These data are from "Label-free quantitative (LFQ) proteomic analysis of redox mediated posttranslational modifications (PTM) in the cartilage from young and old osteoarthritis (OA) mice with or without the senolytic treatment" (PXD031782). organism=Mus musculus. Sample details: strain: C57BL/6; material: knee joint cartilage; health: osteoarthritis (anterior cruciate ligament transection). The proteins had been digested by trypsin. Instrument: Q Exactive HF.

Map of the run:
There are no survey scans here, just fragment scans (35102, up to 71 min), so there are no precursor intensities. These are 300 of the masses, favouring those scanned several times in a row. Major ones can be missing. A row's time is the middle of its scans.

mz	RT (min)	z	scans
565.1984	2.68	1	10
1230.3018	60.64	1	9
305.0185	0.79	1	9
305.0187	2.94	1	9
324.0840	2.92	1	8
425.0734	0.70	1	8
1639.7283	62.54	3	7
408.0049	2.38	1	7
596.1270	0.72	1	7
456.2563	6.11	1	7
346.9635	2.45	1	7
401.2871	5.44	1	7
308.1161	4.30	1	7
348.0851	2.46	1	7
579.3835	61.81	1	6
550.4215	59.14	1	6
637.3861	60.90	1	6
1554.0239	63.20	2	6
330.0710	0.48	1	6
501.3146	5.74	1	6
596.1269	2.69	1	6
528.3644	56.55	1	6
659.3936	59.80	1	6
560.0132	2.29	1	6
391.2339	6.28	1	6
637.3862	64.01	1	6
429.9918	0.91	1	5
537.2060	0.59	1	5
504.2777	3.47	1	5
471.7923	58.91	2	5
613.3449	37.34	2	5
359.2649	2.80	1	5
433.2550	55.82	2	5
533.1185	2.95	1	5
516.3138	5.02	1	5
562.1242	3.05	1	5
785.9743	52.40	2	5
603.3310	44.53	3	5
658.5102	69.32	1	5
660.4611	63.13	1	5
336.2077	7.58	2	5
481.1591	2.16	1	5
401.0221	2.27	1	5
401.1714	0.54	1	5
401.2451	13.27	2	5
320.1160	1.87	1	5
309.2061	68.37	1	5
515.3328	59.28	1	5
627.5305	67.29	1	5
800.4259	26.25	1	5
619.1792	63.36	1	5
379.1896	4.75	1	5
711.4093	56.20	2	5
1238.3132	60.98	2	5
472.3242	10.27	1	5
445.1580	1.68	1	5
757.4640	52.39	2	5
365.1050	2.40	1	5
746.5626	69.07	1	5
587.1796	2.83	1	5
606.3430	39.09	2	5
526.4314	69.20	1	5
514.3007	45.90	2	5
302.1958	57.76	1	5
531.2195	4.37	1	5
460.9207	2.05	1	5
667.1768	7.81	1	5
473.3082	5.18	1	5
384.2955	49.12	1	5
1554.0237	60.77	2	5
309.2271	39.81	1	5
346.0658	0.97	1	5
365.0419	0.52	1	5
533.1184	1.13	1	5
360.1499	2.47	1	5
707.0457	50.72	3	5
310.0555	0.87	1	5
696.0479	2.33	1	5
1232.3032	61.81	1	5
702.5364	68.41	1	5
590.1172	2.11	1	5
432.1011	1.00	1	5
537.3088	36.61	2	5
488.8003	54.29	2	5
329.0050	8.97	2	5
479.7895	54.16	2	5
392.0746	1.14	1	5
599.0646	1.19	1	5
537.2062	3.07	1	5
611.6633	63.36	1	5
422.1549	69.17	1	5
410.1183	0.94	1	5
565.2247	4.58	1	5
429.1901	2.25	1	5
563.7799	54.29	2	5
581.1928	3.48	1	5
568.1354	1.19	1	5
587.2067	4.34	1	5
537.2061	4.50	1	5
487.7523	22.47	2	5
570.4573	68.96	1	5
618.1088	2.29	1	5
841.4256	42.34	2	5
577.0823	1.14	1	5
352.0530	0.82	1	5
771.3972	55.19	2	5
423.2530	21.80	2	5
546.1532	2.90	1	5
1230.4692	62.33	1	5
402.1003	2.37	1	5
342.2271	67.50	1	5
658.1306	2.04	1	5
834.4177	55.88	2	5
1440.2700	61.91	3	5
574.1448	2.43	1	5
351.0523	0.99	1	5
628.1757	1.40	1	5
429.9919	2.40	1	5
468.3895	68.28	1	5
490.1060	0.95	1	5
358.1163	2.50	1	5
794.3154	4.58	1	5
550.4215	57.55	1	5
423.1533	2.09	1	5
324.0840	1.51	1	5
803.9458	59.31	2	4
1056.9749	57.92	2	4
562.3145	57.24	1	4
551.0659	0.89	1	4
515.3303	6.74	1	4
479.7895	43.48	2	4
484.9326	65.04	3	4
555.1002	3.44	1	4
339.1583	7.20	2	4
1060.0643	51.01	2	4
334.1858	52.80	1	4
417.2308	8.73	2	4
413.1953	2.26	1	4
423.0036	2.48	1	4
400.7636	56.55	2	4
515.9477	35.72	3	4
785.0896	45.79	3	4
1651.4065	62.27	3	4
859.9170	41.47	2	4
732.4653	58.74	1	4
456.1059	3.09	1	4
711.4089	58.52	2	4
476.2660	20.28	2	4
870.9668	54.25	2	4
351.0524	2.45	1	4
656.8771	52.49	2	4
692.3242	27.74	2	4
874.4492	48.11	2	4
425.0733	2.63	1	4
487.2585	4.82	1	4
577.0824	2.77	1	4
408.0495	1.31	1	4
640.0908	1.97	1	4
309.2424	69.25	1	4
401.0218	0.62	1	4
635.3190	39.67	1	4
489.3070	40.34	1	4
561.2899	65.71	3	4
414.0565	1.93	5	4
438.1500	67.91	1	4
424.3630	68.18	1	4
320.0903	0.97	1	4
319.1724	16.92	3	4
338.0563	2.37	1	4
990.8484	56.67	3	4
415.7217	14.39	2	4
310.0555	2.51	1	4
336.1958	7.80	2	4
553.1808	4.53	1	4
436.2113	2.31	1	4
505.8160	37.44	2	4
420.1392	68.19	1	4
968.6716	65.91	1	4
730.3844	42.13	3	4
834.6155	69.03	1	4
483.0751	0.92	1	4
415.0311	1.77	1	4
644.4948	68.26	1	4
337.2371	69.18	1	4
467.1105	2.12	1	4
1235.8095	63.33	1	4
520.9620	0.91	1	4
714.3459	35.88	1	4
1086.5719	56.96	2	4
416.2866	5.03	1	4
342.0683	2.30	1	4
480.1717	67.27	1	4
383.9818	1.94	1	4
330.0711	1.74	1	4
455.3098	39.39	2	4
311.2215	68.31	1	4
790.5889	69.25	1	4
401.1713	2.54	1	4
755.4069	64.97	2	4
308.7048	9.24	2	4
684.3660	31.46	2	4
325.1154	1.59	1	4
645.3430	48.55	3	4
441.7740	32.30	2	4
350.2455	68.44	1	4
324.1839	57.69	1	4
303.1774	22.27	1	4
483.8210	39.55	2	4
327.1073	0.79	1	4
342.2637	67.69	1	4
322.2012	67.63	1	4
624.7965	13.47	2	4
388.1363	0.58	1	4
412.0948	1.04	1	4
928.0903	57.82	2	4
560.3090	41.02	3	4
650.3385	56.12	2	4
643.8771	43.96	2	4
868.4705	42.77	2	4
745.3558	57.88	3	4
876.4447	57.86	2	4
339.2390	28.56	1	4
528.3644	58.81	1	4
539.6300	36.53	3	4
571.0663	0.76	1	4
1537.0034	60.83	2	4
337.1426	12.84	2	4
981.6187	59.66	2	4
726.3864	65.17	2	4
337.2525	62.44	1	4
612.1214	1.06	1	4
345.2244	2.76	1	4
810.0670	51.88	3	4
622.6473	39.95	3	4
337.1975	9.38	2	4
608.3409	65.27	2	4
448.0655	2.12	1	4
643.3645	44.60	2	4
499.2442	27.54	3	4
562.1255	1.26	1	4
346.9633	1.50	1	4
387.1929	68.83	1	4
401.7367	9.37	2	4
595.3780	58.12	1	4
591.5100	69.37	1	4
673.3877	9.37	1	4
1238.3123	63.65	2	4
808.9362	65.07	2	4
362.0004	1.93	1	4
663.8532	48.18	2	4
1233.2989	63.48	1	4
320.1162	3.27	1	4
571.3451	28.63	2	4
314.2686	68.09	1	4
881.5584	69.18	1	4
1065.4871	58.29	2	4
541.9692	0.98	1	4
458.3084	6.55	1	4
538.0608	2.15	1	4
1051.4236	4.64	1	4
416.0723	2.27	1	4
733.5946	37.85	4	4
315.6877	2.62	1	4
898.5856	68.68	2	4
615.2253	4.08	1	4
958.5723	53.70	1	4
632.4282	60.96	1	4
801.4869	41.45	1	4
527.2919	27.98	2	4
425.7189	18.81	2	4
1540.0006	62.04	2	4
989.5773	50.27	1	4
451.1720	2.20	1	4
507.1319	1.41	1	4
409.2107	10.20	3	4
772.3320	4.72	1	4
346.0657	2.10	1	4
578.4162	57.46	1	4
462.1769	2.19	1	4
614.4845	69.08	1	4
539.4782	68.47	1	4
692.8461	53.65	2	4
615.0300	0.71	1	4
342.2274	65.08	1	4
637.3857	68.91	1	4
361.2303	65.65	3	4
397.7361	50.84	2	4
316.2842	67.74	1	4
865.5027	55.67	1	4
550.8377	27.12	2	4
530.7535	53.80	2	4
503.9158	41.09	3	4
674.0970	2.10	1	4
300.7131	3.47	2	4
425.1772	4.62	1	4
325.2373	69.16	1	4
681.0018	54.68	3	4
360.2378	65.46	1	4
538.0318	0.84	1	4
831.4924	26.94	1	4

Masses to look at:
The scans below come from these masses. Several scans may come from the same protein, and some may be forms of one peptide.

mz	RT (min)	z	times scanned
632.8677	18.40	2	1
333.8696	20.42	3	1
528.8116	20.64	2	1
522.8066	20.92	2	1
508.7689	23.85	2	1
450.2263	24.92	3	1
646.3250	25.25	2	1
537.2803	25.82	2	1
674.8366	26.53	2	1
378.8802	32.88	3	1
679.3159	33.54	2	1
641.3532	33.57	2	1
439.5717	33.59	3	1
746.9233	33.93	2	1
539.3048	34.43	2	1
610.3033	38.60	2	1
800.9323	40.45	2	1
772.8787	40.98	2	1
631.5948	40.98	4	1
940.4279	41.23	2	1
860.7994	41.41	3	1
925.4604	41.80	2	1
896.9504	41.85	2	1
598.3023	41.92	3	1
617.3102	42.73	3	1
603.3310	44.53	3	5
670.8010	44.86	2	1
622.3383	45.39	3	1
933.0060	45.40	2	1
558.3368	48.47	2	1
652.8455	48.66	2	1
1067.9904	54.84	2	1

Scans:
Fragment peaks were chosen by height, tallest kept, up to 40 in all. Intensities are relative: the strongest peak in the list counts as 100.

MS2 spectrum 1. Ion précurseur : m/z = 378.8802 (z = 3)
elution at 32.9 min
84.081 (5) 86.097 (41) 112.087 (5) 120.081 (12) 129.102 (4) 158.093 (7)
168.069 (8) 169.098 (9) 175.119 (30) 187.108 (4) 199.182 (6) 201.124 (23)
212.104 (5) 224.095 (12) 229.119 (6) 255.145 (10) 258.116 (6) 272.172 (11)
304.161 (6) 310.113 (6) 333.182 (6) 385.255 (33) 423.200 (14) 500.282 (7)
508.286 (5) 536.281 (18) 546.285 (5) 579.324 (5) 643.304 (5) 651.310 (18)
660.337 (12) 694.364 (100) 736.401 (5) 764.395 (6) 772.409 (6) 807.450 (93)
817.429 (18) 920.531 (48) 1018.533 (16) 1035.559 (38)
Fragment annotation: 694.364 -> y5+, 807.450 -> y6+, 920.531 -> y7+, 86.097 -> immonium L/I, 1035.559 -> y8+, 385.255 -> y3+, 175.119 -> y1+, 201.124 -> int. DL-CO, 536.281 -> int. DLIH(cam), 1018.533 -> y8-NH3+, 423.200 -> int. IH(cam)D, 272.172 -> y2+, 255.145 -> y2-NH3+, 158.093 -> y1-NH3+, 500.282 -> y4+, 310.113 -> int. H(cam)D, 229.119 -> int. DL, 112.087 -> immonium R-NH3, 187.108 -> a2+
Sequences that fit:
#1 VDLIH(cam)DLPR, probability 75%

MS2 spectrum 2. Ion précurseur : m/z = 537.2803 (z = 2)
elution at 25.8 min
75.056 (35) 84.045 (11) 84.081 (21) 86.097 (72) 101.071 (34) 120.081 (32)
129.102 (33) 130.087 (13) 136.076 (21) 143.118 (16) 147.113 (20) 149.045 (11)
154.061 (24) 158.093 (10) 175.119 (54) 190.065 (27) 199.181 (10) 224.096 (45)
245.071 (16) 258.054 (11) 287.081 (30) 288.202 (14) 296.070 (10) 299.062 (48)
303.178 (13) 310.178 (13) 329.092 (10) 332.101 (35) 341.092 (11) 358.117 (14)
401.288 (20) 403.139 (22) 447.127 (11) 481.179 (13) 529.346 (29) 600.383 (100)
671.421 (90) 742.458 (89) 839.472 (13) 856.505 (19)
Fragment annotation: 600.383 -> y5+, 671.421 -> y6+, 742.458 -> y7+, 86.097 -> immonium L/I, 175.119 -> y1+, 332.101 -> b2+, 101.071 -> immonium Q, 529.346 -> y4+, 190.065 -> a1+, 403.139 -> b3+, 401.288 -> y3+, 856.505 -> y8+, 288.202 -> y2+, 839.472 -> y8-NH3+, 84.045 -> immonium Q-NH3, 158.093 -> y1-NH3+
Sequences that fit:
#1 (cam)-C(cam)NAAAQLIR, probability 90%

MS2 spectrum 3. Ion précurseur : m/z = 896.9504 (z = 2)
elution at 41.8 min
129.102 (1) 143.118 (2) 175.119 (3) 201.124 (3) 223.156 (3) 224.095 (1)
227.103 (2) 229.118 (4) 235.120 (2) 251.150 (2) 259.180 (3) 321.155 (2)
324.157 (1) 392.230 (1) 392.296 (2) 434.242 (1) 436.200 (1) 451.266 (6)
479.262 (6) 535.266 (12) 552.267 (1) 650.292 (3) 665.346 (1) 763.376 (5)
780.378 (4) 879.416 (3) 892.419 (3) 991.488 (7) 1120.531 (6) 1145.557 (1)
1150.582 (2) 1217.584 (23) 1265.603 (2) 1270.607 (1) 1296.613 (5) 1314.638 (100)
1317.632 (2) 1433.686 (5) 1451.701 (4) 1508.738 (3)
Fragment annotation: 1314.638 -> y11+, 1217.584 -> y10+, 535.266 -> y4+, 991.488 -> y8+, 479.262 -> b4+, 451.266 -> a4+, 1120.531 -> y9+, 763.376 -> y6+, 1433.686 -> y12-H2O+, 229.118 -> b2+, 1451.701 -> y12+, 201.124 -> a2+, 892.419 -> y7+, 175.119 -> y1+, 650.292 -> y5+, 223.156 -> int. LH-CO, 235.120 -> int. HP, 227.103 -> int. PE, 251.150 -> int. LH, 552.267 -> int. PPEVE, 324.157 -> int. PPE, 665.346 -> int. PPEVEL, 436.200 -> y3+
Sequences that fit:
#1 DILHPPEVELDVTC(cam)R, probability 99%

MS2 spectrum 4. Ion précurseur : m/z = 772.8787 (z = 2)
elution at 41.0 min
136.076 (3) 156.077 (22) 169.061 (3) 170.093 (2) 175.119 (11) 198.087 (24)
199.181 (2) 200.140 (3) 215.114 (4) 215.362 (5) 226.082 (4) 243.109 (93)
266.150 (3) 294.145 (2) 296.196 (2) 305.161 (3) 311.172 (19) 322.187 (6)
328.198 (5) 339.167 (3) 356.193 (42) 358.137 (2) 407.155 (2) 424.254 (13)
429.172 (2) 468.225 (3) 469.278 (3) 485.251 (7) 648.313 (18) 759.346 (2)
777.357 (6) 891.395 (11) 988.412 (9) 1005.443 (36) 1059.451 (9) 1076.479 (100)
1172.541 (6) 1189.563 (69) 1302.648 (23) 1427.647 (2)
Fragment annotation: 1076.479 -> y8+, 243.109 -> b2+, 1189.563 -> y9+, 356.193 -> b3+, 1005.443 -> y7+, 1302.648 -> y10+, 648.313 -> y4+, 891.395 -> y6+, 175.119 -> y1+, 1059.451 -> y8-NH3+, 988.412 -> y7-NH3+, 485.251 -> y3+, 777.357 -> y5+, 322.187 -> y2+, 1172.541 -> y9-NH3+, 328.198 -> a3+, 226.082 -> b2-NH3+, 215.114 -> a2+, 339.167 -> b3-NH3+, 136.076 -> immonium Y, 305.161 -> y2-NH3+, 468.225 -> y3-NH3+, 469.278 -> b4+, 407.155 -> int. NEY, 358.137 -> int. NNE, 759.346 -> y5-H2O+, 429.172 -> int. ANNE
Sequences that fit:
#1 (cam)-ANLLANNEYYFR, probability 70%

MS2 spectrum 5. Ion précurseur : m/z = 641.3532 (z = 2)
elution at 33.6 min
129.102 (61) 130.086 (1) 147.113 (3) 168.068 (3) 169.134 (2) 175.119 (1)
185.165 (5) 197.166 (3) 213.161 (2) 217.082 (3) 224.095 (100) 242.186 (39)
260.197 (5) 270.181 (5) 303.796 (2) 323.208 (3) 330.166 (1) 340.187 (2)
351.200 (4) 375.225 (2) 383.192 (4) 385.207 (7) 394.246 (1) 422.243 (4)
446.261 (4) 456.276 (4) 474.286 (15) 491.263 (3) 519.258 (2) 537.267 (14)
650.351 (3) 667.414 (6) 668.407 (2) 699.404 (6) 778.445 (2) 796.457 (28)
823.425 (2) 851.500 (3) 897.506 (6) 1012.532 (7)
Fragment annotation: 129.102 -> a1+, 242.186 -> a2+, 796.457 -> y8+, 537.267 -> int. PGPVAD, 1012.532 -> y10+, 385.207 -> b3+, 897.506 -> y9+, 699.404 -> y7+, 260.197 -> y2+, 270.181 -> b2+, 383.192 -> int. PVAD, 446.261 -> y4+, 422.243 -> int. PGPVA, 351.200 -> int. PGPV, 217.082 -> int. DT, 147.113 -> y1+, 375.225 -> y3+, 778.445 -> y8-H2O+, 130.086 -> y1-NH3+, 330.166 -> int. LDT
Sequences that fit:
#1 (cam)-VLDTPGPVADLK, probability 75%

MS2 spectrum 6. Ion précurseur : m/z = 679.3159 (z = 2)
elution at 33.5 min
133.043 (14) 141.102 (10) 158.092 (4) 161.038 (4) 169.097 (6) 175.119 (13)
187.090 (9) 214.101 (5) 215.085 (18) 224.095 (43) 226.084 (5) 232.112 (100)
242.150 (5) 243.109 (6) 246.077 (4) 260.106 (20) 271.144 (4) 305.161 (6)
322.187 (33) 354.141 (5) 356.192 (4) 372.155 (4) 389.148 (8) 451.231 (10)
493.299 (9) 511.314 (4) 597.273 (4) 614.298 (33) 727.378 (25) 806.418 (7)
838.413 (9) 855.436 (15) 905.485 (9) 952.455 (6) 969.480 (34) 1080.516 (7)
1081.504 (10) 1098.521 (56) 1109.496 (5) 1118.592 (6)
Fragment annotation: 232.112 -> a2+, 1098.521 -> y8+, 969.480 -> y7+, 614.298 -> y4+, 322.187 -> y2+, 727.378 -> y5+, 260.106 -> b2+, 855.436 -> y6+, 133.043 -> a1+, 175.119 -> y1+, 1081.504 -> y8-NH3+, 451.231 -> y3+, 838.413 -> y6-NH3+, 389.148 -> b3+, 1080.516 -> y8-H2O+, 952.455 -> y7-NH3+, 305.161 -> y2-NH3+, 243.109 -> int. NQ, 354.141 -> int. ENQ-H2O, 242.150 -> int. QI, 597.273 -> y4-NH3+, 356.192 -> int. NQI, 158.092 -> y1-NH3+, 372.155 -> int. ENQ
Sequences that fit:
#1 C(cam)VENQIYEFR, probability 99%

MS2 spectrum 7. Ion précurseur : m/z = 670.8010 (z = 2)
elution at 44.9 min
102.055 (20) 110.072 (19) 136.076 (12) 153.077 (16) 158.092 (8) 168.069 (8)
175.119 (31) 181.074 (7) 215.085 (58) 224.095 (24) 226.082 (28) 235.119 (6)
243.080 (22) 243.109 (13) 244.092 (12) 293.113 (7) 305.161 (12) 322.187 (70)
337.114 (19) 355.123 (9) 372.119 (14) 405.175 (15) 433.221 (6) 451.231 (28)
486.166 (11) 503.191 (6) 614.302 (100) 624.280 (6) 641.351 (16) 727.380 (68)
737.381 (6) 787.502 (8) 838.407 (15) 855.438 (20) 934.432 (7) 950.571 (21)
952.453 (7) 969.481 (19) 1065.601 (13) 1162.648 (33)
Relative to scan 6, this peptide measures about 17.03 Da lighter. The peaks in common include that scan's y1+, y2+, y3+, y5+, y6+ and y7+. Moved by the same mass: that scan's b2+ to 243.080.
Fragment annotation: 322.187 -> y2+, 727.380 -> y5+, 215.085 -> a2+, 175.119 -> y1+, 226.082 -> int. EN-H2O, 451.231 -> y3+, 243.080 -> b2+, 102.055 -> immonium E, 855.438 -> y6+, 969.481 -> y7+, 838.407 -> y6-NH3+, 243.109 -> int. NQ, 305.161 -> y2-NH3+, 244.092 -> int. EN, 136.076 -> immonium Y, 486.166 -> b4+, 158.092 -> y1-NH3+, 293.113 -> int. YE, 952.453 -> y7-NH3+, 433.221 -> y3-H2O+
Sequences that fit:
#1 C(pyrocam)VENQIYEFR, probability 75%

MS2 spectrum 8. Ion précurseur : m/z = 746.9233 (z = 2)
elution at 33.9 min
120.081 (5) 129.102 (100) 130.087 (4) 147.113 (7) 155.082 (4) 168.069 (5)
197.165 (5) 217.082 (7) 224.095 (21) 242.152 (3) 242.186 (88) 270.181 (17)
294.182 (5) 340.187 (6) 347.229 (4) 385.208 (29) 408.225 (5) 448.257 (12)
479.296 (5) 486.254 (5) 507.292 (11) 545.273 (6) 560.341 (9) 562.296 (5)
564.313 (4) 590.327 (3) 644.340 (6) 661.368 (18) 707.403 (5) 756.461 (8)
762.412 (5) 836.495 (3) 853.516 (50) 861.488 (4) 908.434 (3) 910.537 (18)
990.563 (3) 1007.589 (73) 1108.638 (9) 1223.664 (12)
Fragment annotation: 129.102 -> a1+, 242.186 -> a2+, 1007.589 -> y10+, 853.516 -> y8+, 385.208 -> b3+, 910.537 -> y9+, 270.181 -> b2+, 448.257 -> int. PGPPV, 1223.664 -> y12+, 507.292 -> int. PPVNV, 560.341 -> y5+, 1108.638 -> y11+, 756.461 -> y7+, 217.082 -> int. DT, 147.113 -> y1+, 294.182 -> int. PPV, 562.296 -> int. PGPPVN, 486.254 -> b4+, 408.225 -> int. PPVN, 347.229 -> y3+, 130.087 -> y1-NH3+, 155.082 -> int. PG, 836.495 -> y8-NH3+, 990.563 -> y10-NH3+
Sequences that fit:
#1 (cam)-VLDTPGPPVNVTVK, probability 70%

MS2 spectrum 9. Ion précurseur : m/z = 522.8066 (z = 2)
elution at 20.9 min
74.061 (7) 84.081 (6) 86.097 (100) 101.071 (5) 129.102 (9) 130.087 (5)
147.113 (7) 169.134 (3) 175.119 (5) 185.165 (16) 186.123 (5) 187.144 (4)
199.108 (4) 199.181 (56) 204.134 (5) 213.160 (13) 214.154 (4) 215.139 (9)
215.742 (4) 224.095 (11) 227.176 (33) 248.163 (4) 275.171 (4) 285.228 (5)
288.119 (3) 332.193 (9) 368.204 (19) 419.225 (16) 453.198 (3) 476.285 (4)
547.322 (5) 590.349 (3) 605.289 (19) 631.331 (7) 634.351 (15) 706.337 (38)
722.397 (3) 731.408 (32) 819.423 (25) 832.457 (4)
Fragment annotation: 86.097 -> immonium L/I, 731.408 -> y7+, 185.165 -> a2+, 634.351 -> y6+, 213.160 -> b2+, 74.061 -> immonium T, 175.119 -> y1+, 547.322 -> y5+, 832.457 -> y8+, 476.285 -> y4+
Sequences that fit:
#1 VLTPSATVTR, probability 99%

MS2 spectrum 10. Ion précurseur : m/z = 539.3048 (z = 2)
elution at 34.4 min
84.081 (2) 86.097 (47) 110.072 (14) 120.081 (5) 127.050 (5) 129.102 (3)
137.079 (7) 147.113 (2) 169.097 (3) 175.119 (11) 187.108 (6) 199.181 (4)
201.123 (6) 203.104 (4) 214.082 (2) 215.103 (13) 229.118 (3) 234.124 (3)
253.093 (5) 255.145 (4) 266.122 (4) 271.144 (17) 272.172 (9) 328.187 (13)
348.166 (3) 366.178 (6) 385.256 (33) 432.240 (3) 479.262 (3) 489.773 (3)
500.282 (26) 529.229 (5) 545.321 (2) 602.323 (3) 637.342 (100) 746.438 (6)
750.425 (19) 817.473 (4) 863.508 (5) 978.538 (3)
Fragment annotation: 637.342 -> y5+, 86.097 -> immonium L/I, 385.256 -> y3+, 500.282 -> y4+, 750.425 -> y6+, 110.072 -> immonium H, 328.187 -> b3+, 215.103 -> b2+, 175.119 -> y1+, 272.172 -> y2+, 201.123 -> int. DL-CO, 187.108 -> a2+, 366.178 -> int. IHD, 253.093 -> int. HD, 863.508 -> y7+, 255.145 -> y2-NH3+, 978.538 -> y8+, 229.118 -> int. DL, 479.262 -> int. DLIH, 489.773 -> y8++
Sequences that fit:
#1 VDLIHDLPR, probability 99%

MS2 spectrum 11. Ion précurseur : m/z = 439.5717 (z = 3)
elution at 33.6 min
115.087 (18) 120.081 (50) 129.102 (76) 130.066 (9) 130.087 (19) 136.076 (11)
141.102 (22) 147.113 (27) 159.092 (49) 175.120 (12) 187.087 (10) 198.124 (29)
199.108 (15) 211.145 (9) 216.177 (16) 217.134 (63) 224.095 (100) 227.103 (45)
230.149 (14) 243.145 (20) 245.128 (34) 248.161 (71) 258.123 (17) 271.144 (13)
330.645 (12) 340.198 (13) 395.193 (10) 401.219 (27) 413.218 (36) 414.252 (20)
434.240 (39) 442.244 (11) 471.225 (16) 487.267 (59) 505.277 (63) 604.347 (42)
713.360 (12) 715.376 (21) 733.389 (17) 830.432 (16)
Fragment annotation: 129.102 -> y1-H2O+, 248.161 -> y2+, 217.134 -> int. PF-CO, 505.277 -> y4+, 487.267 -> b4+, 120.081 -> immonium F, 159.092 -> immonium W, 227.103 -> int. PE, 604.347 -> y5+, 434.240 -> y3+, 245.128 -> int. PF, 147.113 -> y1+, 715.376 -> y6-H2O+, 243.145 -> b2+, 130.087 -> y1-NH3+, 733.389 -> y6+, 258.123 -> int. AW, 471.225 -> int. PFPE, 199.108 -> int. PE-CO, 230.149 -> y2-H2O+, 340.198 -> b3+, 713.360 -> b6+
Sequences that fit:
#1 (cam)-GKPFPEVAWTK, probability 75%

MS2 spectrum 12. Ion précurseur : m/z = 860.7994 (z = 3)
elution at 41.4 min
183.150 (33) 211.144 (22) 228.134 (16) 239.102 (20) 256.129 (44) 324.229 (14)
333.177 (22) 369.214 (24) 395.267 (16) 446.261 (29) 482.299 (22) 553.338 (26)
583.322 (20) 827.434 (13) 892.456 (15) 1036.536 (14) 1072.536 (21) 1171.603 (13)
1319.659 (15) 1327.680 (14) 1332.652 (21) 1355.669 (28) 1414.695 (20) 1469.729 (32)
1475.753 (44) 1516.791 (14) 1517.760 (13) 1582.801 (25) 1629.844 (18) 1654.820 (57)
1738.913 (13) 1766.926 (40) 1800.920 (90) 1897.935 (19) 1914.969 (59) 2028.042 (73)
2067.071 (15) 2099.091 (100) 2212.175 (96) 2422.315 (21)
Fragment annotation: 2099.091 -> y19+, 2212.175 -> y20+, 1800.920 -> y16+, 2028.042 -> y18+, 1914.969 -> y17+, 1475.753 -> y13+, 256.129 -> b2+, 183.150 -> int. PI-CO, 446.261 -> y4+, 553.338 -> b5+, 369.214 -> b3+, 211.144 -> int. PI, 482.299 -> b4+, 333.177 -> y3+, 2422.315 -> y22+, 583.322 -> y5+, 1897.935 -> y17-NH3+, 395.267 -> int. PILA, 228.134 -> a2+, 1319.659 -> y12+, 892.456 -> y16-NH3++, 1036.536 -> y9+, 324.229 -> int. PIL
Sequences that fit:
#1 (cam)-TPILAINPIDRPGEPENLHIADK, probability 60%

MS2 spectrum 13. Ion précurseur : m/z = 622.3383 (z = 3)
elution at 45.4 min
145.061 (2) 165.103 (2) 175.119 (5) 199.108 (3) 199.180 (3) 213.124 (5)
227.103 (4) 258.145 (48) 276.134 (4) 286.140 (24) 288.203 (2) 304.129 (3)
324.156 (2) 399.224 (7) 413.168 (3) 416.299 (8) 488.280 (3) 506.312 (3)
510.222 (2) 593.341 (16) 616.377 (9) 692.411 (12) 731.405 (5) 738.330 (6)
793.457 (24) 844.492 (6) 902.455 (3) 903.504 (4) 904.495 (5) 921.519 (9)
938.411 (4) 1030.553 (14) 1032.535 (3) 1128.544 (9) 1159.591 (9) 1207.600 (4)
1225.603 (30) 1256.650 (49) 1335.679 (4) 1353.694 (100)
Fragment annotation: 1353.694 -> y12+, 1256.650 -> y11+, 258.145 -> a2+, 286.140 -> b2+, 1030.553 -> y9+, 616.377 -> y5+, 1159.591 -> y10+, 416.299 -> y3+, 399.224 -> b3+, 844.492 -> y7+, 731.405 -> y6+, 227.103 -> int. PE, 1335.679 -> y12-H2O+, 199.108 -> int. PE-CO, 413.168 -> int. PEGE, 145.061 -> a1+, 510.222 -> int. PPEGE, 324.156 -> int. PPE
Sequences that fit:
#1 (cam)-DILIPPEGELDAELRK, probability 70%

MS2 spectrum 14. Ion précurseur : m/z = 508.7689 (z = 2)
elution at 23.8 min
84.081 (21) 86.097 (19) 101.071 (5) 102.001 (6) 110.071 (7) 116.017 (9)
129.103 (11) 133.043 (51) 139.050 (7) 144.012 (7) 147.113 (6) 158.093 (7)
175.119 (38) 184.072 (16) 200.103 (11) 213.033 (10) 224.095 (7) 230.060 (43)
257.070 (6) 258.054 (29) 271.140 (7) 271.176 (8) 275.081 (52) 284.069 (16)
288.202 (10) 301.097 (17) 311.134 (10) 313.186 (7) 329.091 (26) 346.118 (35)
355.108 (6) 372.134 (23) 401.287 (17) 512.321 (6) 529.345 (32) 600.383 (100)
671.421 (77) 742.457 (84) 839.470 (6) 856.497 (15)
Against scan 2, the neutral mass is about 57.02 Da lighter. Shared peaks include that scan's y1+, y2+, y3+, y4+, y5+, y6+, y7+ and y8+. Shifted by that mass: that scan's b2+ to 275.081, b3+ to 346.118.
Fragment annotation: 600.383 -> y5+, 742.457 -> y7+, 671.421 -> y6+, 275.081 -> b2+, 133.043 -> a1+, 175.119 -> y1+, 346.118 -> b3+, 529.345 -> y4+, 258.054 -> b2-NH3+, 329.091 -> b3-NH3+, 86.097 -> immonium L/I, 401.287 -> y3+, 856.497 -> y8+, 200.103 -> int. AQ, 288.202 -> y2+, 271.176 -> y2-NH3+, 271.140 -> int. AAQ, 158.093 -> y1-NH3+, 313.186 -> int. AQL, 257.070 -> b2-H2O+, 512.321 -> y4-NH3+, 839.470 -> y8-NH3+, 101.071 -> immonium Q
Sequences that fit:
#1 C(cam)NAAAQLIR, probability 99%

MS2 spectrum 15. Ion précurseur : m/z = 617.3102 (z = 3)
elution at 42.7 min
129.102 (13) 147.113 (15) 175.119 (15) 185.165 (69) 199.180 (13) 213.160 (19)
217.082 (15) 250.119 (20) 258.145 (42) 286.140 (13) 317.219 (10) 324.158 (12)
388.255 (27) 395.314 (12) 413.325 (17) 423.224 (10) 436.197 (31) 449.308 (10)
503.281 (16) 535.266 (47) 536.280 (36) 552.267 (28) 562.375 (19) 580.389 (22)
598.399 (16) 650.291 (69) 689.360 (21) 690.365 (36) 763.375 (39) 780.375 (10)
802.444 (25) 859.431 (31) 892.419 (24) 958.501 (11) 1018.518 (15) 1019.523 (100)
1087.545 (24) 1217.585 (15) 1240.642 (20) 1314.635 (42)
Against scan 3, the neutral mass is about 57.02 Da heavier. The peaks in common include that scan's y1+, y3+, y4+, y5+, y6+, y7+, y10+ and y11+. Moved by the same mass: that scan's b2+ to 286.140, b4+ to 536.280.
Fragment annotation: 650.291 -> y5+, 535.266 -> y4+, 258.145 -> a2+, 1314.635 -> y11+, 763.375 -> y6+, 536.280 -> b4+, 859.431 -> b7+, 436.197 -> y3+, 552.267 -> int. PPEVE, 1087.545 -> b9+, 892.419 -> y7+, 175.119 -> y1+, 1217.585 -> y10+, 286.140 -> b2+, 324.158 -> int. PPE, 958.501 -> b8+, 423.224 -> int. PPEV
Sequences that fit:
#1 (cam)-DILHPPEVELDVTC(cam)R, probability 65%

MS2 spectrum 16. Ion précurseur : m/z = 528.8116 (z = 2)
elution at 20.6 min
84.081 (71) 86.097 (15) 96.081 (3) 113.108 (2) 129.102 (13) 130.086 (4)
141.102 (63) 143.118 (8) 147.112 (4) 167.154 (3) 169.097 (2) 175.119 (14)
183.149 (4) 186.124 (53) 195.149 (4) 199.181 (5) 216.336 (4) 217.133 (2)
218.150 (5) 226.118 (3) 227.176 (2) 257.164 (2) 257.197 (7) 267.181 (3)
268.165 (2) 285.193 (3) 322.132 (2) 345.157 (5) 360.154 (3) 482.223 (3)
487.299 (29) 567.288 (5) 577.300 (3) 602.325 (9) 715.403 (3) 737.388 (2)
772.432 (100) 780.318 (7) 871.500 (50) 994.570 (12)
Fragment annotation: 772.432 -> y7+, 84.081 -> immonium K-NH3, 186.124 -> b1+, 871.500 -> y8+, 487.299 -> y4+, 86.097 -> immonium L/I, 175.119 -> y1+, 602.325 -> y5+, 257.197 -> a2+, 715.403 -> y6+, 267.181 -> b2-H2O+, 285.193 -> b2+, 257.164 -> y2-NH3+, 268.165 -> b2-NH3+
Sequences that fit:
#1 (cam)-KVGIDNVVR, probability 80%
#2 K(cam)VGIDNVVR, probability 10%
Positional isomers that this scan does not fully resolve.

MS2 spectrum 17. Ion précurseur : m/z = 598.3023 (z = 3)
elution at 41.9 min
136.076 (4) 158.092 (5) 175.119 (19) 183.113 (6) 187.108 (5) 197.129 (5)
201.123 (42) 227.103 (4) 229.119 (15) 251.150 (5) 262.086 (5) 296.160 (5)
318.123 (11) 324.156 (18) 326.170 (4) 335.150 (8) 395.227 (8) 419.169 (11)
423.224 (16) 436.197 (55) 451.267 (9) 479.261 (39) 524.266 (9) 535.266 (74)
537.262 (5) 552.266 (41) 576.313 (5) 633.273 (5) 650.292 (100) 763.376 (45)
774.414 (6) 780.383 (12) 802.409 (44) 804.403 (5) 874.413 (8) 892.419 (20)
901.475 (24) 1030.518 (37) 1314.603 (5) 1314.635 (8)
The same neutral mass as scan 3, in a different charge state and at about the same time. The peaks in common include scan 3's b4+, y1+, y3+, y4+, y5+, y6+, y7+ and y11+.
Fragment annotation: 650.292 -> y5+, 535.266 -> y4+, 436.197 -> y3+, 763.376 -> y6+, 802.409 -> b7+, 201.123 -> a2+, 552.266 -> int. PPEVE, 479.261 -> b4+, 1030.518 -> b9+, 901.475 -> b8+, 892.419 -> y7+, 175.119 -> y1+, 324.156 -> int. PPE, 423.224 -> int. PPEV, 229.119 -> b2+, 318.123 -> y2-NH3+, 419.169 -> y3-NH3+, 451.267 -> a4+, 1314.635 -> y11+, 874.413 -> y7-H2O+, 335.150 -> y2+, 774.414 -> a7+, 262.086 -> int. TC(cam), 576.313 -> b5+, 158.092 -> y1-NH3+, 251.150 -> int. LH, 227.103 -> int. PE, 326.170 -> int. PEV
Sequences that fit:
#1 DILHPPEVELDVTC(cam)R, probability 99%

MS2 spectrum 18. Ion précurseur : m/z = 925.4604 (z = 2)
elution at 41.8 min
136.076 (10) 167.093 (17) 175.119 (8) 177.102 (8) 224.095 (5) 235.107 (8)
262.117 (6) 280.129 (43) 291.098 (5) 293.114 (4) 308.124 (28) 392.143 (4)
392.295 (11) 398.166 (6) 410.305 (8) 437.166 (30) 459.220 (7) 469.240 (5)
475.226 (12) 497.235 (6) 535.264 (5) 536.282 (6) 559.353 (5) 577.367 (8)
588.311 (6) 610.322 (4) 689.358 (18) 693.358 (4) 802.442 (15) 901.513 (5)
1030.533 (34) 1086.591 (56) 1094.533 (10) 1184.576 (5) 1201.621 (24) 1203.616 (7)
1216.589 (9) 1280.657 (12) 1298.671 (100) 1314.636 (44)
Fragment annotation: 1314.636 -> y11+, 175.119 -> y1+, 536.282 -> b4+, 535.264 -> y4+
Sequences that fit:
#1 DILH(cam)PPEVELDVTC(cam)R, probability 30%

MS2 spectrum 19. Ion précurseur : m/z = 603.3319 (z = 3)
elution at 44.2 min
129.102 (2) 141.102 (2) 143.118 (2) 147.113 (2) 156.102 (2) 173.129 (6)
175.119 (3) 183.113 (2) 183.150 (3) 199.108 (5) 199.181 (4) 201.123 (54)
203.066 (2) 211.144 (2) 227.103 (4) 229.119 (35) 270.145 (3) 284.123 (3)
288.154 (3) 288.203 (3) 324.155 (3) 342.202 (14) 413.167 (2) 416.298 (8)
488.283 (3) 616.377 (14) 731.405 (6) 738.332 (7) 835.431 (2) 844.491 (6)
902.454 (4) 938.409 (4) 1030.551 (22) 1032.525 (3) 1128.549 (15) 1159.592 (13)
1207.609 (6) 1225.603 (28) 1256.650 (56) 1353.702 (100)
Fragment annotation: 1353.702 -> y12+, 1256.650 -> y11+, 201.123 -> a2+, 229.119 -> b2+, 1030.551 -> y9+, 342.202 -> b3+, 616.377 -> y5+, 1159.592 -> y10+, 416.298 -> y3+, 731.405 -> y6+, 844.491 -> y7+, 199.108 -> int. PE-CO, 227.103 -> int. PE, 183.150 -> int. IP-CO, 284.123 -> int. PEG, 324.155 -> int. PPE, 129.102 -> y1-H2O+, 211.144 -> int. IP, 413.167 -> int. PEGE, 147.113 -> y1+
Sequences that fit:
#1 DILIPPEGELDAELRK, probability 99%

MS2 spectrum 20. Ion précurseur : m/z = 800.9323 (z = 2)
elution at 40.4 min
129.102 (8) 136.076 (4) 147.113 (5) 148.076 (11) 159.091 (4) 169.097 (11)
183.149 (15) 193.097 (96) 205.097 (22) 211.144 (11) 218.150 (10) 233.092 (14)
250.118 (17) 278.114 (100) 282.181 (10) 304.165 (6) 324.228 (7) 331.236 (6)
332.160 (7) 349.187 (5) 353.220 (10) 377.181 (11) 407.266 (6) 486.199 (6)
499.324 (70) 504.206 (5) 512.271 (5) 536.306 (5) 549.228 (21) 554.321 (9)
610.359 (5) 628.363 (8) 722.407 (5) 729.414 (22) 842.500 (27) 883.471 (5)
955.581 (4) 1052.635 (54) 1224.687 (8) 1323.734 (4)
Fragment annotation: 278.114 -> b2+, 193.097 -> a1+, 499.324 -> y5+, 1052.635 -> y10+, 842.500 -> y8+, 729.414 -> y7+, 549.228 -> b5+, 250.118 -> a2+, 183.149 -> int. PI-CO, 169.097 -> int. PA, 377.181 -> b3+, 211.144 -> int. PI, 353.220 -> int. PAIA, 218.150 -> y2+, 282.181 -> int. PAI, 554.321 -> int. PILTE, 129.102 -> y1-H2O+, 1224.687 -> y12+, 628.363 -> y6+, 324.228 -> int. PIL, 331.236 -> y3+, 610.359 -> y6-H2O+, 147.113 -> y1+, 349.187 -> a3+, 136.076 -> immonium Y, 955.581 -> y9+
Sequences that fit:
#1 (cam)-YGVGDPILTEPAIAK, probability 70%

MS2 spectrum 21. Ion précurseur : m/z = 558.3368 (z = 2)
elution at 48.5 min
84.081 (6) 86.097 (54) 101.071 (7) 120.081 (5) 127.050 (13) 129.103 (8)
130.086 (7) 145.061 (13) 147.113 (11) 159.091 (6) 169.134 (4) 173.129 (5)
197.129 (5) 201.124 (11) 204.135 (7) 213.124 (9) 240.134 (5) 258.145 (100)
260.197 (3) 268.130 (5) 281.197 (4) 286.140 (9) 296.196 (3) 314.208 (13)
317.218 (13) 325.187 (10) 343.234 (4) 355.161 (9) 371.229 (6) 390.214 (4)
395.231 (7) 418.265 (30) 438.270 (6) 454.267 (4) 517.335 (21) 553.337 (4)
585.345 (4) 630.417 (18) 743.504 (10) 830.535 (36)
Fragment annotation: 258.145 -> a2+, 86.097 -> immonium L/I, 830.535 -> y8+, 418.265 -> y4+, 517.335 -> y5+, 630.417 -> y6+, 317.218 -> y3+, 145.061 -> a1+, 314.208 -> int. LSL, 201.124 -> int. LS, 147.113 -> y1+, 743.504 -> y7+, 286.140 -> b2+, 355.161 -> b3-H2O+, 129.103 -> y1-H2O+, 130.086 -> y1-NH3+, 84.081 -> immonium K-NH3, 371.229 -> int. IVTG, 268.130 -> b2-H2O+, 173.129 -> int. LS-CO, 296.196 -> int. LSL-H2O, 260.197 -> y2+
Sequences that fit:
#1 (cam)-DLSLIVTGLK, probability 60%
#2 D(cam)LSLIVTGLK, probability 10%
Positional isomers that this scan does not fully resolve.

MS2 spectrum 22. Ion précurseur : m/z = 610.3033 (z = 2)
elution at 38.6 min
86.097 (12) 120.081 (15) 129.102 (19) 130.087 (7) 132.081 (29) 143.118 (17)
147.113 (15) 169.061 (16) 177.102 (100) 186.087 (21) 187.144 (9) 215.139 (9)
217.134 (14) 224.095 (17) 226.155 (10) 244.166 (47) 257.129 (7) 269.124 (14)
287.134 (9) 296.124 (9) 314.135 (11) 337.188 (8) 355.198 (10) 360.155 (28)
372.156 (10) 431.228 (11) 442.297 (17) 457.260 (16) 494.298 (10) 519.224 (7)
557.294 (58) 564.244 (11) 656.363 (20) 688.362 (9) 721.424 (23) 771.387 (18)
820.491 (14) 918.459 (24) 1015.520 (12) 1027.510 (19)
Fragment annotation: 177.102 -> a1+, 557.294 -> y5+, 244.166 -> y2+, 360.155 -> int. PFD, 918.459 -> y8+, 656.363 -> y6+, 129.102 -> y1-H2O+, 771.387 -> y7+, 147.113 -> y1+, 120.081 -> immonium F, 1015.520 -> y9+, 564.244 -> b4+, 314.135 -> int. PSE, 355.198 -> y3-H2O+, 226.155 -> y2-H2O+, 296.124 -> int. PSE-H2O, 130.087 -> y1-NH3+
Sequences that fit:
#1 (cam)-FPFDVPSEPK, probability 85%

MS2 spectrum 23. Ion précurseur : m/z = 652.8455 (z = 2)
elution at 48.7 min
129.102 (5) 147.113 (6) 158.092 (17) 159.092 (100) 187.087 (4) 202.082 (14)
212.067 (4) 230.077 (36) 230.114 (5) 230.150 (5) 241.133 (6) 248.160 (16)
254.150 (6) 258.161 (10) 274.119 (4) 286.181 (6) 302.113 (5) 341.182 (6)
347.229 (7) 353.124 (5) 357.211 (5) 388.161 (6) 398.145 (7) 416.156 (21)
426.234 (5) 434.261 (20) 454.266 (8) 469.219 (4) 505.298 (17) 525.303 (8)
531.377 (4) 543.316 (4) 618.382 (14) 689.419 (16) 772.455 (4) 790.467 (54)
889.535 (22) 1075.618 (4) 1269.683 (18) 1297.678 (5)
Fragment annotation: 159.092 -> immonium W, 790.467 -> y8+, 230.077 -> b2+, 889.535 -> y9+, 416.156 -> b3+, 434.261 -> y4+, 505.298 -> y5+, 248.160 -> y2+, 689.419 -> y7+, 202.082 -> a2+, 618.382 -> y6+, 347.229 -> y3+, 398.145 -> b3-H2O+, 388.161 -> a3+, 147.113 -> y1+, 129.102 -> y1-H2O+, 302.113 -> int. DW, 357.211 -> int. TALA, 230.150 -> y2-H2O+, 1075.618 -> y10+, 212.067 -> b2-H2O+, 772.455 -> y8-H2O+, 274.119 -> int. DW-CO
Sequences that fit:
#1 (cam)-GDWVTALASVTK, probability 60%
#2 GD(cam)WVTALASVTK, probability 10%
Positional isomers that this scan does not fully resolve.

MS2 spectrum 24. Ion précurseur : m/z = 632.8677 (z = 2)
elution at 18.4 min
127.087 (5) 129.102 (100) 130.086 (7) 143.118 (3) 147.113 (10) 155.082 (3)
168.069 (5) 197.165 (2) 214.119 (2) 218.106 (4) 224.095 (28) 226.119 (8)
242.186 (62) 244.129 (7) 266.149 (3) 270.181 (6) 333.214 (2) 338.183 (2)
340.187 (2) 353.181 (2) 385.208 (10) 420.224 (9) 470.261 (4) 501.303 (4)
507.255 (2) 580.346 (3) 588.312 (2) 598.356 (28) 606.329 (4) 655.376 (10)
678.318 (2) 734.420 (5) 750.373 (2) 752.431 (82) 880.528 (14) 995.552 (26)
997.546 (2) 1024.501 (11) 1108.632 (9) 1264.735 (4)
Fragment annotation: 129.102 -> a1+, 752.431 -> y8+, 242.186 -> a2+, 598.356 -> y6+, 995.552 -> y10+, 880.528 -> y9+, 147.113 -> y1+, 385.208 -> b3+, 655.376 -> y7+, 1108.632 -> y11+, 420.224 -> int. PGPPA, 244.129 -> int. DK, 130.086 -> y1-NH3+, 270.181 -> b2+, 734.420 -> y8-H2O+, 127.087 -> int. PG-CO, 501.303 -> y5+, 580.346 -> y6-H2O+, 155.082 -> int. PG, 266.149 -> int. PPA, 353.181 -> int. PPAS, 507.255 -> int. PGPPAS, 333.214 -> y3+
Sequences that fit:
#1 (cam)-VLDKPGPPASVK, probability 90%

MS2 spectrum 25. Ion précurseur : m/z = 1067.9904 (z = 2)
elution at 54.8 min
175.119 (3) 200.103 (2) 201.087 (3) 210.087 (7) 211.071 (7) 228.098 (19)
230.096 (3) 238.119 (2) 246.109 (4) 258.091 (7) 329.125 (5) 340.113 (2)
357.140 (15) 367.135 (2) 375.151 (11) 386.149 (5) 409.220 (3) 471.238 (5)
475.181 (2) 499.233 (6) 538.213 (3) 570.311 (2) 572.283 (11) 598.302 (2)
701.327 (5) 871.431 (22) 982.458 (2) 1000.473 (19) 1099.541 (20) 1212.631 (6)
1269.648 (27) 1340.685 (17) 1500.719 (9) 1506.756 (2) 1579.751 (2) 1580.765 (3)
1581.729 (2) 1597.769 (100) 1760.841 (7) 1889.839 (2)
Fragment annotation: 1597.769 -> y14+, 1269.648 -> y11+, 871.431 -> y7+, 1099.541 -> y9+, 1000.473 -> y8+, 228.098 -> b2-H2O+, 1340.685 -> y12+, 357.140 -> b3-H2O+, 375.151 -> b3+, 572.283 -> y4+, 1500.719 -> y13+, 258.091 -> int. PC(cam), 1760.841 -> y15+, 499.233 -> int. PC(cam)AGL, 1212.631 -> y10+, 329.125 -> int. PC(cam)A, 386.149 -> int. PC(cam)AG, 701.327 -> y5+, 246.109 -> b2+, 230.096 -> int. PC(cam)-CO, 409.220 -> y3+, 175.119 -> y1+, 1580.765 -> y14-H2O+ isotope, 538.213 -> b4+, 982.458 -> y8-H2O+, 598.302 -> y10-NH3++, 1579.751 -> y14-H2O+
Sequences that fit:
#1 (cam)-STEYPC(cam)AGLVEGLEYSFR, probability 70%

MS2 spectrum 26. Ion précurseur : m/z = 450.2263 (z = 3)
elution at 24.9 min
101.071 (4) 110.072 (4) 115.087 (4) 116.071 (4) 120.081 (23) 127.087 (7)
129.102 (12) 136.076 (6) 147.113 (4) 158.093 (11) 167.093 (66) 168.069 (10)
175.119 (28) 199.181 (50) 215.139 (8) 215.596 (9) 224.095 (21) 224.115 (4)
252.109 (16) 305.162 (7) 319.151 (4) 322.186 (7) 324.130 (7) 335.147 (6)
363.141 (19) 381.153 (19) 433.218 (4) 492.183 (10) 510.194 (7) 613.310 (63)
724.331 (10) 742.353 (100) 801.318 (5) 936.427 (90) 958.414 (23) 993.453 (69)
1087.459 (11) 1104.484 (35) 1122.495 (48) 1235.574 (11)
Fragment annotation: 742.353 -> y5+, 936.427 -> y6+, 993.453 -> y7+, 613.310 -> y4+, 199.181 -> a2+, 1122.495 -> y8+, 1104.484 -> y8-H2O+, 175.119 -> y1+, 120.081 -> immonium F, 363.141 -> int. EGH(cam)-H2O, 381.153 -> int. EGH(cam), 252.109 -> int. GH(cam), 1235.574 -> y9+, 158.093 -> y1-NH3+, 724.331 -> y5-H2O+, 324.130 -> int. H(cam)E, 322.186 -> y2+, 510.194 -> int. EGH(cam)E, 305.162 -> y2-NH3+, 136.076 -> immonium Y, 224.115 -> int. GH(cam)-CO, 101.071 -> immonium Q, 433.218 -> y3-NH3+, 110.072 -> immonium H
Sequences that fit:
#1 LIEGH(cam)EYQFR, probability 70%

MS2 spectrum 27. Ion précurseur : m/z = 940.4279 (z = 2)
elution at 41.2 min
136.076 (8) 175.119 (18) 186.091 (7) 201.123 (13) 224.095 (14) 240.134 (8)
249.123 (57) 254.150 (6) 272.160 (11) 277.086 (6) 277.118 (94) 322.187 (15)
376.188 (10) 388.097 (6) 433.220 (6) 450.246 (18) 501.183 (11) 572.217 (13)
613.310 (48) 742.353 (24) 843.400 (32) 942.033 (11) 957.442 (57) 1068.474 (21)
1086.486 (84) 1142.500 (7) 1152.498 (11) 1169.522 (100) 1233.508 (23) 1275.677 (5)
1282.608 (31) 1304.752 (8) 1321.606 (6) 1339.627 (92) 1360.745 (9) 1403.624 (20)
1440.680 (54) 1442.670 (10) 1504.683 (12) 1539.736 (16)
Fragment annotation: 1169.522 -> y9-CH4SO+, 277.118 -> b2+, 1339.627 -> y11-CH4SO+, 1086.486 -> y8+, 249.123 -> a2+, 957.442 -> y7+, 1440.680 -> y12-CH4SO+, 613.310 -> y4+, 843.400 -> y6+, 1282.608 -> y10-CH4SO+, 742.353 -> y5+, 1068.474 -> y8-H2O+, 1403.624 -> y11+, 175.119 -> y1+, 450.246 -> y3+, 1539.736 -> y13-CH4SO+, 322.187 -> y2+, 201.123 -> int. VT, 1504.683 -> y12+, 272.160 -> int. TGL, 376.188 -> b3+, 136.076 -> immonium Y, 254.150 -> int. TGL-H2O, 433.220 -> y3-NH3+, 277.086 -> int. M(ox)E
Sequences that fit:
#1 FEVTGLM(ox)ENTEYQFR, probability 99%

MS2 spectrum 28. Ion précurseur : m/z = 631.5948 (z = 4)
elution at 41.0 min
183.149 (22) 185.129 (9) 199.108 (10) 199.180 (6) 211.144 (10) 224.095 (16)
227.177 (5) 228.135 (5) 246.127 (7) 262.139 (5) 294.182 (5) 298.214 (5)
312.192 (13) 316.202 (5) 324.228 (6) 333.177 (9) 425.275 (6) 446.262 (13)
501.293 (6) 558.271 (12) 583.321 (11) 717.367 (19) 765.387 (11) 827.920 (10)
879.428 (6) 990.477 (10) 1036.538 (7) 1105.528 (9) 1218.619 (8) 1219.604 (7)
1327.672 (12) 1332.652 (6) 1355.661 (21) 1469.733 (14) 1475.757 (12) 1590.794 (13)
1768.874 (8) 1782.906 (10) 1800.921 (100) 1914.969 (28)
Fragment annotation: 1800.921 -> y16+, 1914.969 -> y17+, 183.149 -> int. PI-CO, 1590.794 -> y14+, 446.262 -> y4+, 312.192 -> b3+, 1475.757 -> y13+, 583.321 -> y5+, 1782.906 -> y16-H2O+, 211.144 -> int. PI, 199.108 -> b2+, 333.177 -> y3+, 185.129 -> int. LA, 1036.538 -> y9+, 324.228 -> int. PIL, 199.180 -> int. IL-CO, 425.275 -> b4+, 298.214 -> int. ILA, 294.182 -> b3-H2O+, 227.177 -> int. IL, 228.135 -> int. IN, 262.139 -> y2+
Sequences that fit:
#1 TPILAINPIDRPGEPENLHIADK, probability 99%

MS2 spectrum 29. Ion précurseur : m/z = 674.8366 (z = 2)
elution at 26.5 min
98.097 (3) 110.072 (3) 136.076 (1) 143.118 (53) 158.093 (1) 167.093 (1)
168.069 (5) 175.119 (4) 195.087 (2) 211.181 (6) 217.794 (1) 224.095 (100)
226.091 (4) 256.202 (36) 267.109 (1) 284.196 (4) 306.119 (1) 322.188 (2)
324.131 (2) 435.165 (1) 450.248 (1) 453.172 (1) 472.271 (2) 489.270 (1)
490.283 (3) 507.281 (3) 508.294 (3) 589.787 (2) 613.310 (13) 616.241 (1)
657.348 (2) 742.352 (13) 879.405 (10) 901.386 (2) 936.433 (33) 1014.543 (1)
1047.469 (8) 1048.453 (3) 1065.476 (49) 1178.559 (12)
Fragment annotation: 143.118 -> a1+, 1065.476 -> y8+, 256.202 -> a2+, 936.433 -> y7+, 742.352 -> y5+, 613.310 -> y4+, 1178.559 -> y9+, 879.405 -> y6+, 1047.469 -> y8-H2O+, 175.119 -> y1+, 284.196 -> b2+, 1048.453 -> y8-NH3+, 110.072 -> immonium H, 324.131 -> int. EGH, 195.087 -> int. GH, 322.188 -> y2+, 589.787 -> y9++, 306.119 -> int. EGH-H2O, 453.172 -> int. EGHE, 450.248 -> y3+, 158.093 -> y1-NH3+, 167.093 -> int. GH-CO, 267.109 -> int. HE, 136.076 -> immonium Y
Sequences that fit:
#1 (cam)-LIEGHEYQFR, probability 85%

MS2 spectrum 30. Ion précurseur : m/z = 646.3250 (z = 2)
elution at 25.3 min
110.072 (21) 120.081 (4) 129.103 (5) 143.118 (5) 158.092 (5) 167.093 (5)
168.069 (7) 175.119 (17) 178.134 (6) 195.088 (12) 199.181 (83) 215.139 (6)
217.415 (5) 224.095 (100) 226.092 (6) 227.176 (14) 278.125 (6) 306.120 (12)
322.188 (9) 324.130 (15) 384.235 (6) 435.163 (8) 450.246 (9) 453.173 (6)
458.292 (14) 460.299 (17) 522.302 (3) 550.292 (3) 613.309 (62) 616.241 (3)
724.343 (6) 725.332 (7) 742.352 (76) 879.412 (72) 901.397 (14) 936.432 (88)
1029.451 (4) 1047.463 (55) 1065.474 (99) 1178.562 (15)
Relative to scan 29, this peptide measures about 57.02 Da lighter. The peaks in common include that scan's y2+, y3+, y4+, y5+, y6+, y7+, y8+ and y9+. Moved by the same mass: scan 29's b2+ to 227.176.
Fragment annotation: 1065.474 -> y8+, 936.432 -> y7+, 199.181 -> a2+, 742.352 -> y5+, 879.412 -> y6+, 613.309 -> y4+, 1047.463 -> y8-H2O+, 110.072 -> immonium H, 175.119 -> y1+, 324.130 -> int. EGH, 1178.562 -> y9+, 227.176 -> b2+, 306.120 -> int. EGH-H2O, 195.088 -> int. GH, 450.246 -> y3+, 322.188 -> y2+, 725.332 -> y5-NH3+, 724.343 -> y5-H2O+, 453.173 -> int. EGHE, 158.092 -> y1-NH3+, 167.093 -> int. GH-CO, 120.081 -> immonium F
Sequences that fit:
#1 LIEGHEYQFR, probability 99%

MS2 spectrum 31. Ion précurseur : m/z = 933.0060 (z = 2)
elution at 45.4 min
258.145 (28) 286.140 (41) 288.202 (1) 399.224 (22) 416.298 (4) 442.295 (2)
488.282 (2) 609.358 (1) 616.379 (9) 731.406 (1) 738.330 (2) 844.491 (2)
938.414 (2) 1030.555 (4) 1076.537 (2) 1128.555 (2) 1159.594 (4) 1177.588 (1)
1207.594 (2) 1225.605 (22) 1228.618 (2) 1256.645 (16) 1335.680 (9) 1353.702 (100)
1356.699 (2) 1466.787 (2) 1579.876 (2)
Compared with scan 19, this peptide measures about 57.02 Da heavier. Shared peaks include that scan's y3+, y5+, y6+, y7+, y9+, y10+, y11+ and y12+. Moved by the same mass: that scan's b2+ to 286.140, b3+ to 399.224.
Fragment annotation: 1353.702 -> y12+, 286.140 -> b2+, 258.145 -> a2+, 399.224 -> b3+, 1256.645 -> y11+, 1335.680 -> y12-H2O+, 616.379 -> y5+, 1030.555 -> y9+, 1159.594 -> y10+, 416.298 -> y3+, 844.491 -> y7+, 1579.876 -> y14+, 1466.787 -> y13+, 731.406 -> y6+, 609.358 -> b5+
Sequences that fit:
#1 (cam)-DILIPPEGELDAELRK, probability 70%

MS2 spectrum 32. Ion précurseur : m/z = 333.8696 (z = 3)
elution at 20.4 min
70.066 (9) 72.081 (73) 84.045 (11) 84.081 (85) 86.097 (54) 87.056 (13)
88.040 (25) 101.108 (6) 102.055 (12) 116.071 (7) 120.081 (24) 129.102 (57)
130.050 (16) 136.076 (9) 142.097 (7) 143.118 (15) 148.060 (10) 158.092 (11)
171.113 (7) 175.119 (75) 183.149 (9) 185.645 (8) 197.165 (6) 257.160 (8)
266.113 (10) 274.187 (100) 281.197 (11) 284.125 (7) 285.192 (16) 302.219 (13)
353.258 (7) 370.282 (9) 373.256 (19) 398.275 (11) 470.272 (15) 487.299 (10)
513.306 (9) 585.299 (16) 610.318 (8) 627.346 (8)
Fragment annotation: 274.187 -> y2+, 84.081 -> immonium K-NH3, 175.119 -> y1+, 72.081 -> immonium V, 86.097 -> immonium L/I, 88.040 -> immonium D, 373.256 -> y3+, 585.299 -> y5-NH3+, 285.192 -> b3+, 143.118 -> int. GI-CO, 470.272 -> y4-NH3+, 87.056 -> immonium N, 398.275 -> b4+, 158.092 -> y1-NH3+, 487.299 -> y4+, 513.306 -> b5+, 370.282 -> a4+, 627.346 -> b6+, 257.160 -> y2-NH3+, 610.318 -> b6-NH3+, 171.113 -> int. GI, 101.108 -> a1+
Sequences that fit:
#1 KVGIDNVVR, probability 99%

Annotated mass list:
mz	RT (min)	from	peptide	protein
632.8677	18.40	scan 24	(cam)-VLDKPGPPASVK	Ttn
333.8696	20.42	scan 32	KVGIDNVVR	Ttn
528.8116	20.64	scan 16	(cam)-KVGIDNVVR (site uncertain)	Ttn
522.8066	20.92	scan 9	VLTPSATVTR	Ttn
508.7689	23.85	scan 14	C(cam)NAAAQLIR	Ttn
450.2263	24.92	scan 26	LIEGH(cam)EYQFR (uncertain)	Ttn, if the peptide is right
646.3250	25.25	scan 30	LIEGHEYQFR	Ttn
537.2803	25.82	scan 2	(cam)-C(cam)NAAAQLIR	Ttn
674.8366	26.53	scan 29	(cam)-LIEGHEYQFR	Ttn
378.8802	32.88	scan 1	VDLIH(cam)DLPR (uncertain)	Ttn, if the peptide is right
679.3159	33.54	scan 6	C(cam)VENQIYEFR	Ttn
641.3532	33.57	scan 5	(cam)-VLDTPGPVADLK (uncertain)	Ttn, if the peptide is right
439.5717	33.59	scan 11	(cam)-GKPFPEVAWTK (uncertain)	Ttn, if the peptide is right
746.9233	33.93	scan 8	(cam)-VLDTPGPPVNVTVK (uncertain)	Ttn, if the peptide is right
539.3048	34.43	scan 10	VDLIHDLPR	Ttn
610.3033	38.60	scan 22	(cam)-FPFDVPSEPK	Ttn
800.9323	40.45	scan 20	(cam)-YGVGDPILTEPAIAK (uncertain)	Ttn, if the peptide is right
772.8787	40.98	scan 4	(cam)-ANLLANNEYYFR (uncertain)	Ttn, if the peptide is right
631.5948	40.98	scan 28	TPILAINPIDRPGEPENLHIADK	Ttn
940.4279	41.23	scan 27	FEVTGLM(ox)ENTEYQFR	Ttn
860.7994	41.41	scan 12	(cam)-TPILAINPIDRPGEPENLHIADK (uncertain)	Ttn, if the peptide is right
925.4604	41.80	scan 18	DILH(cam)PPEVELDVTC(cam)R (only a guess)	Ttn, if the peptide is right
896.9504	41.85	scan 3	DILHPPEVELDVTC(cam)R	Ttn
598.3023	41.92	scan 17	DILHPPEVELDVTC(cam)R	Ttn
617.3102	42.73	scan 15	(cam)-DILHPPEVELDVTC(cam)R (uncertain)	Ttn, if the peptide is right
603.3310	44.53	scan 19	DILIPPEGELDAELRK	Ttn
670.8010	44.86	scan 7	C(pyrocam)VENQIYEFR (uncertain)	Ttn, if the peptide is right
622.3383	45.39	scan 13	(cam)-DILIPPEGELDAELRK (uncertain)	Ttn, if the peptide is right
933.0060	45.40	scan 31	(cam)-DILIPPEGELDAELRK (uncertain)	Ttn, if the peptide is right
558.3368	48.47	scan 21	(cam)-DLSLIVTGLK (uncertain)	Ttn, if the peptide is right
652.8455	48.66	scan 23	(cam)-GDWVTALASVTK (uncertain)	Ttn, if the peptide is right
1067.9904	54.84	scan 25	(cam)-STEYPC(cam)AGLVEGLEYSFR (uncertain)	Ttn, if the peptide is right

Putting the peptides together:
- Scans 2, 3, 6, 9, 10, 14, 16, 17, 19, 22, 24, 27, 28, 29, 30 and 32: 12 peptides of Titin (Ttn, A2ASS6). These scans cover residues 19690-19704, 19744-19752, 19879-19901, 19954-19963, 20139-20148, 20340-20348, 20431-20439, 20876-20885, 21174-21185, 21241-21250, 21438-21452 and 21475-21490 of its 35213 residues. Scans 1, 4, 5, 7, 8, 11, 12, 13, 15, 18, 20, 21, 23, 25, 26 and 31 may belong here too.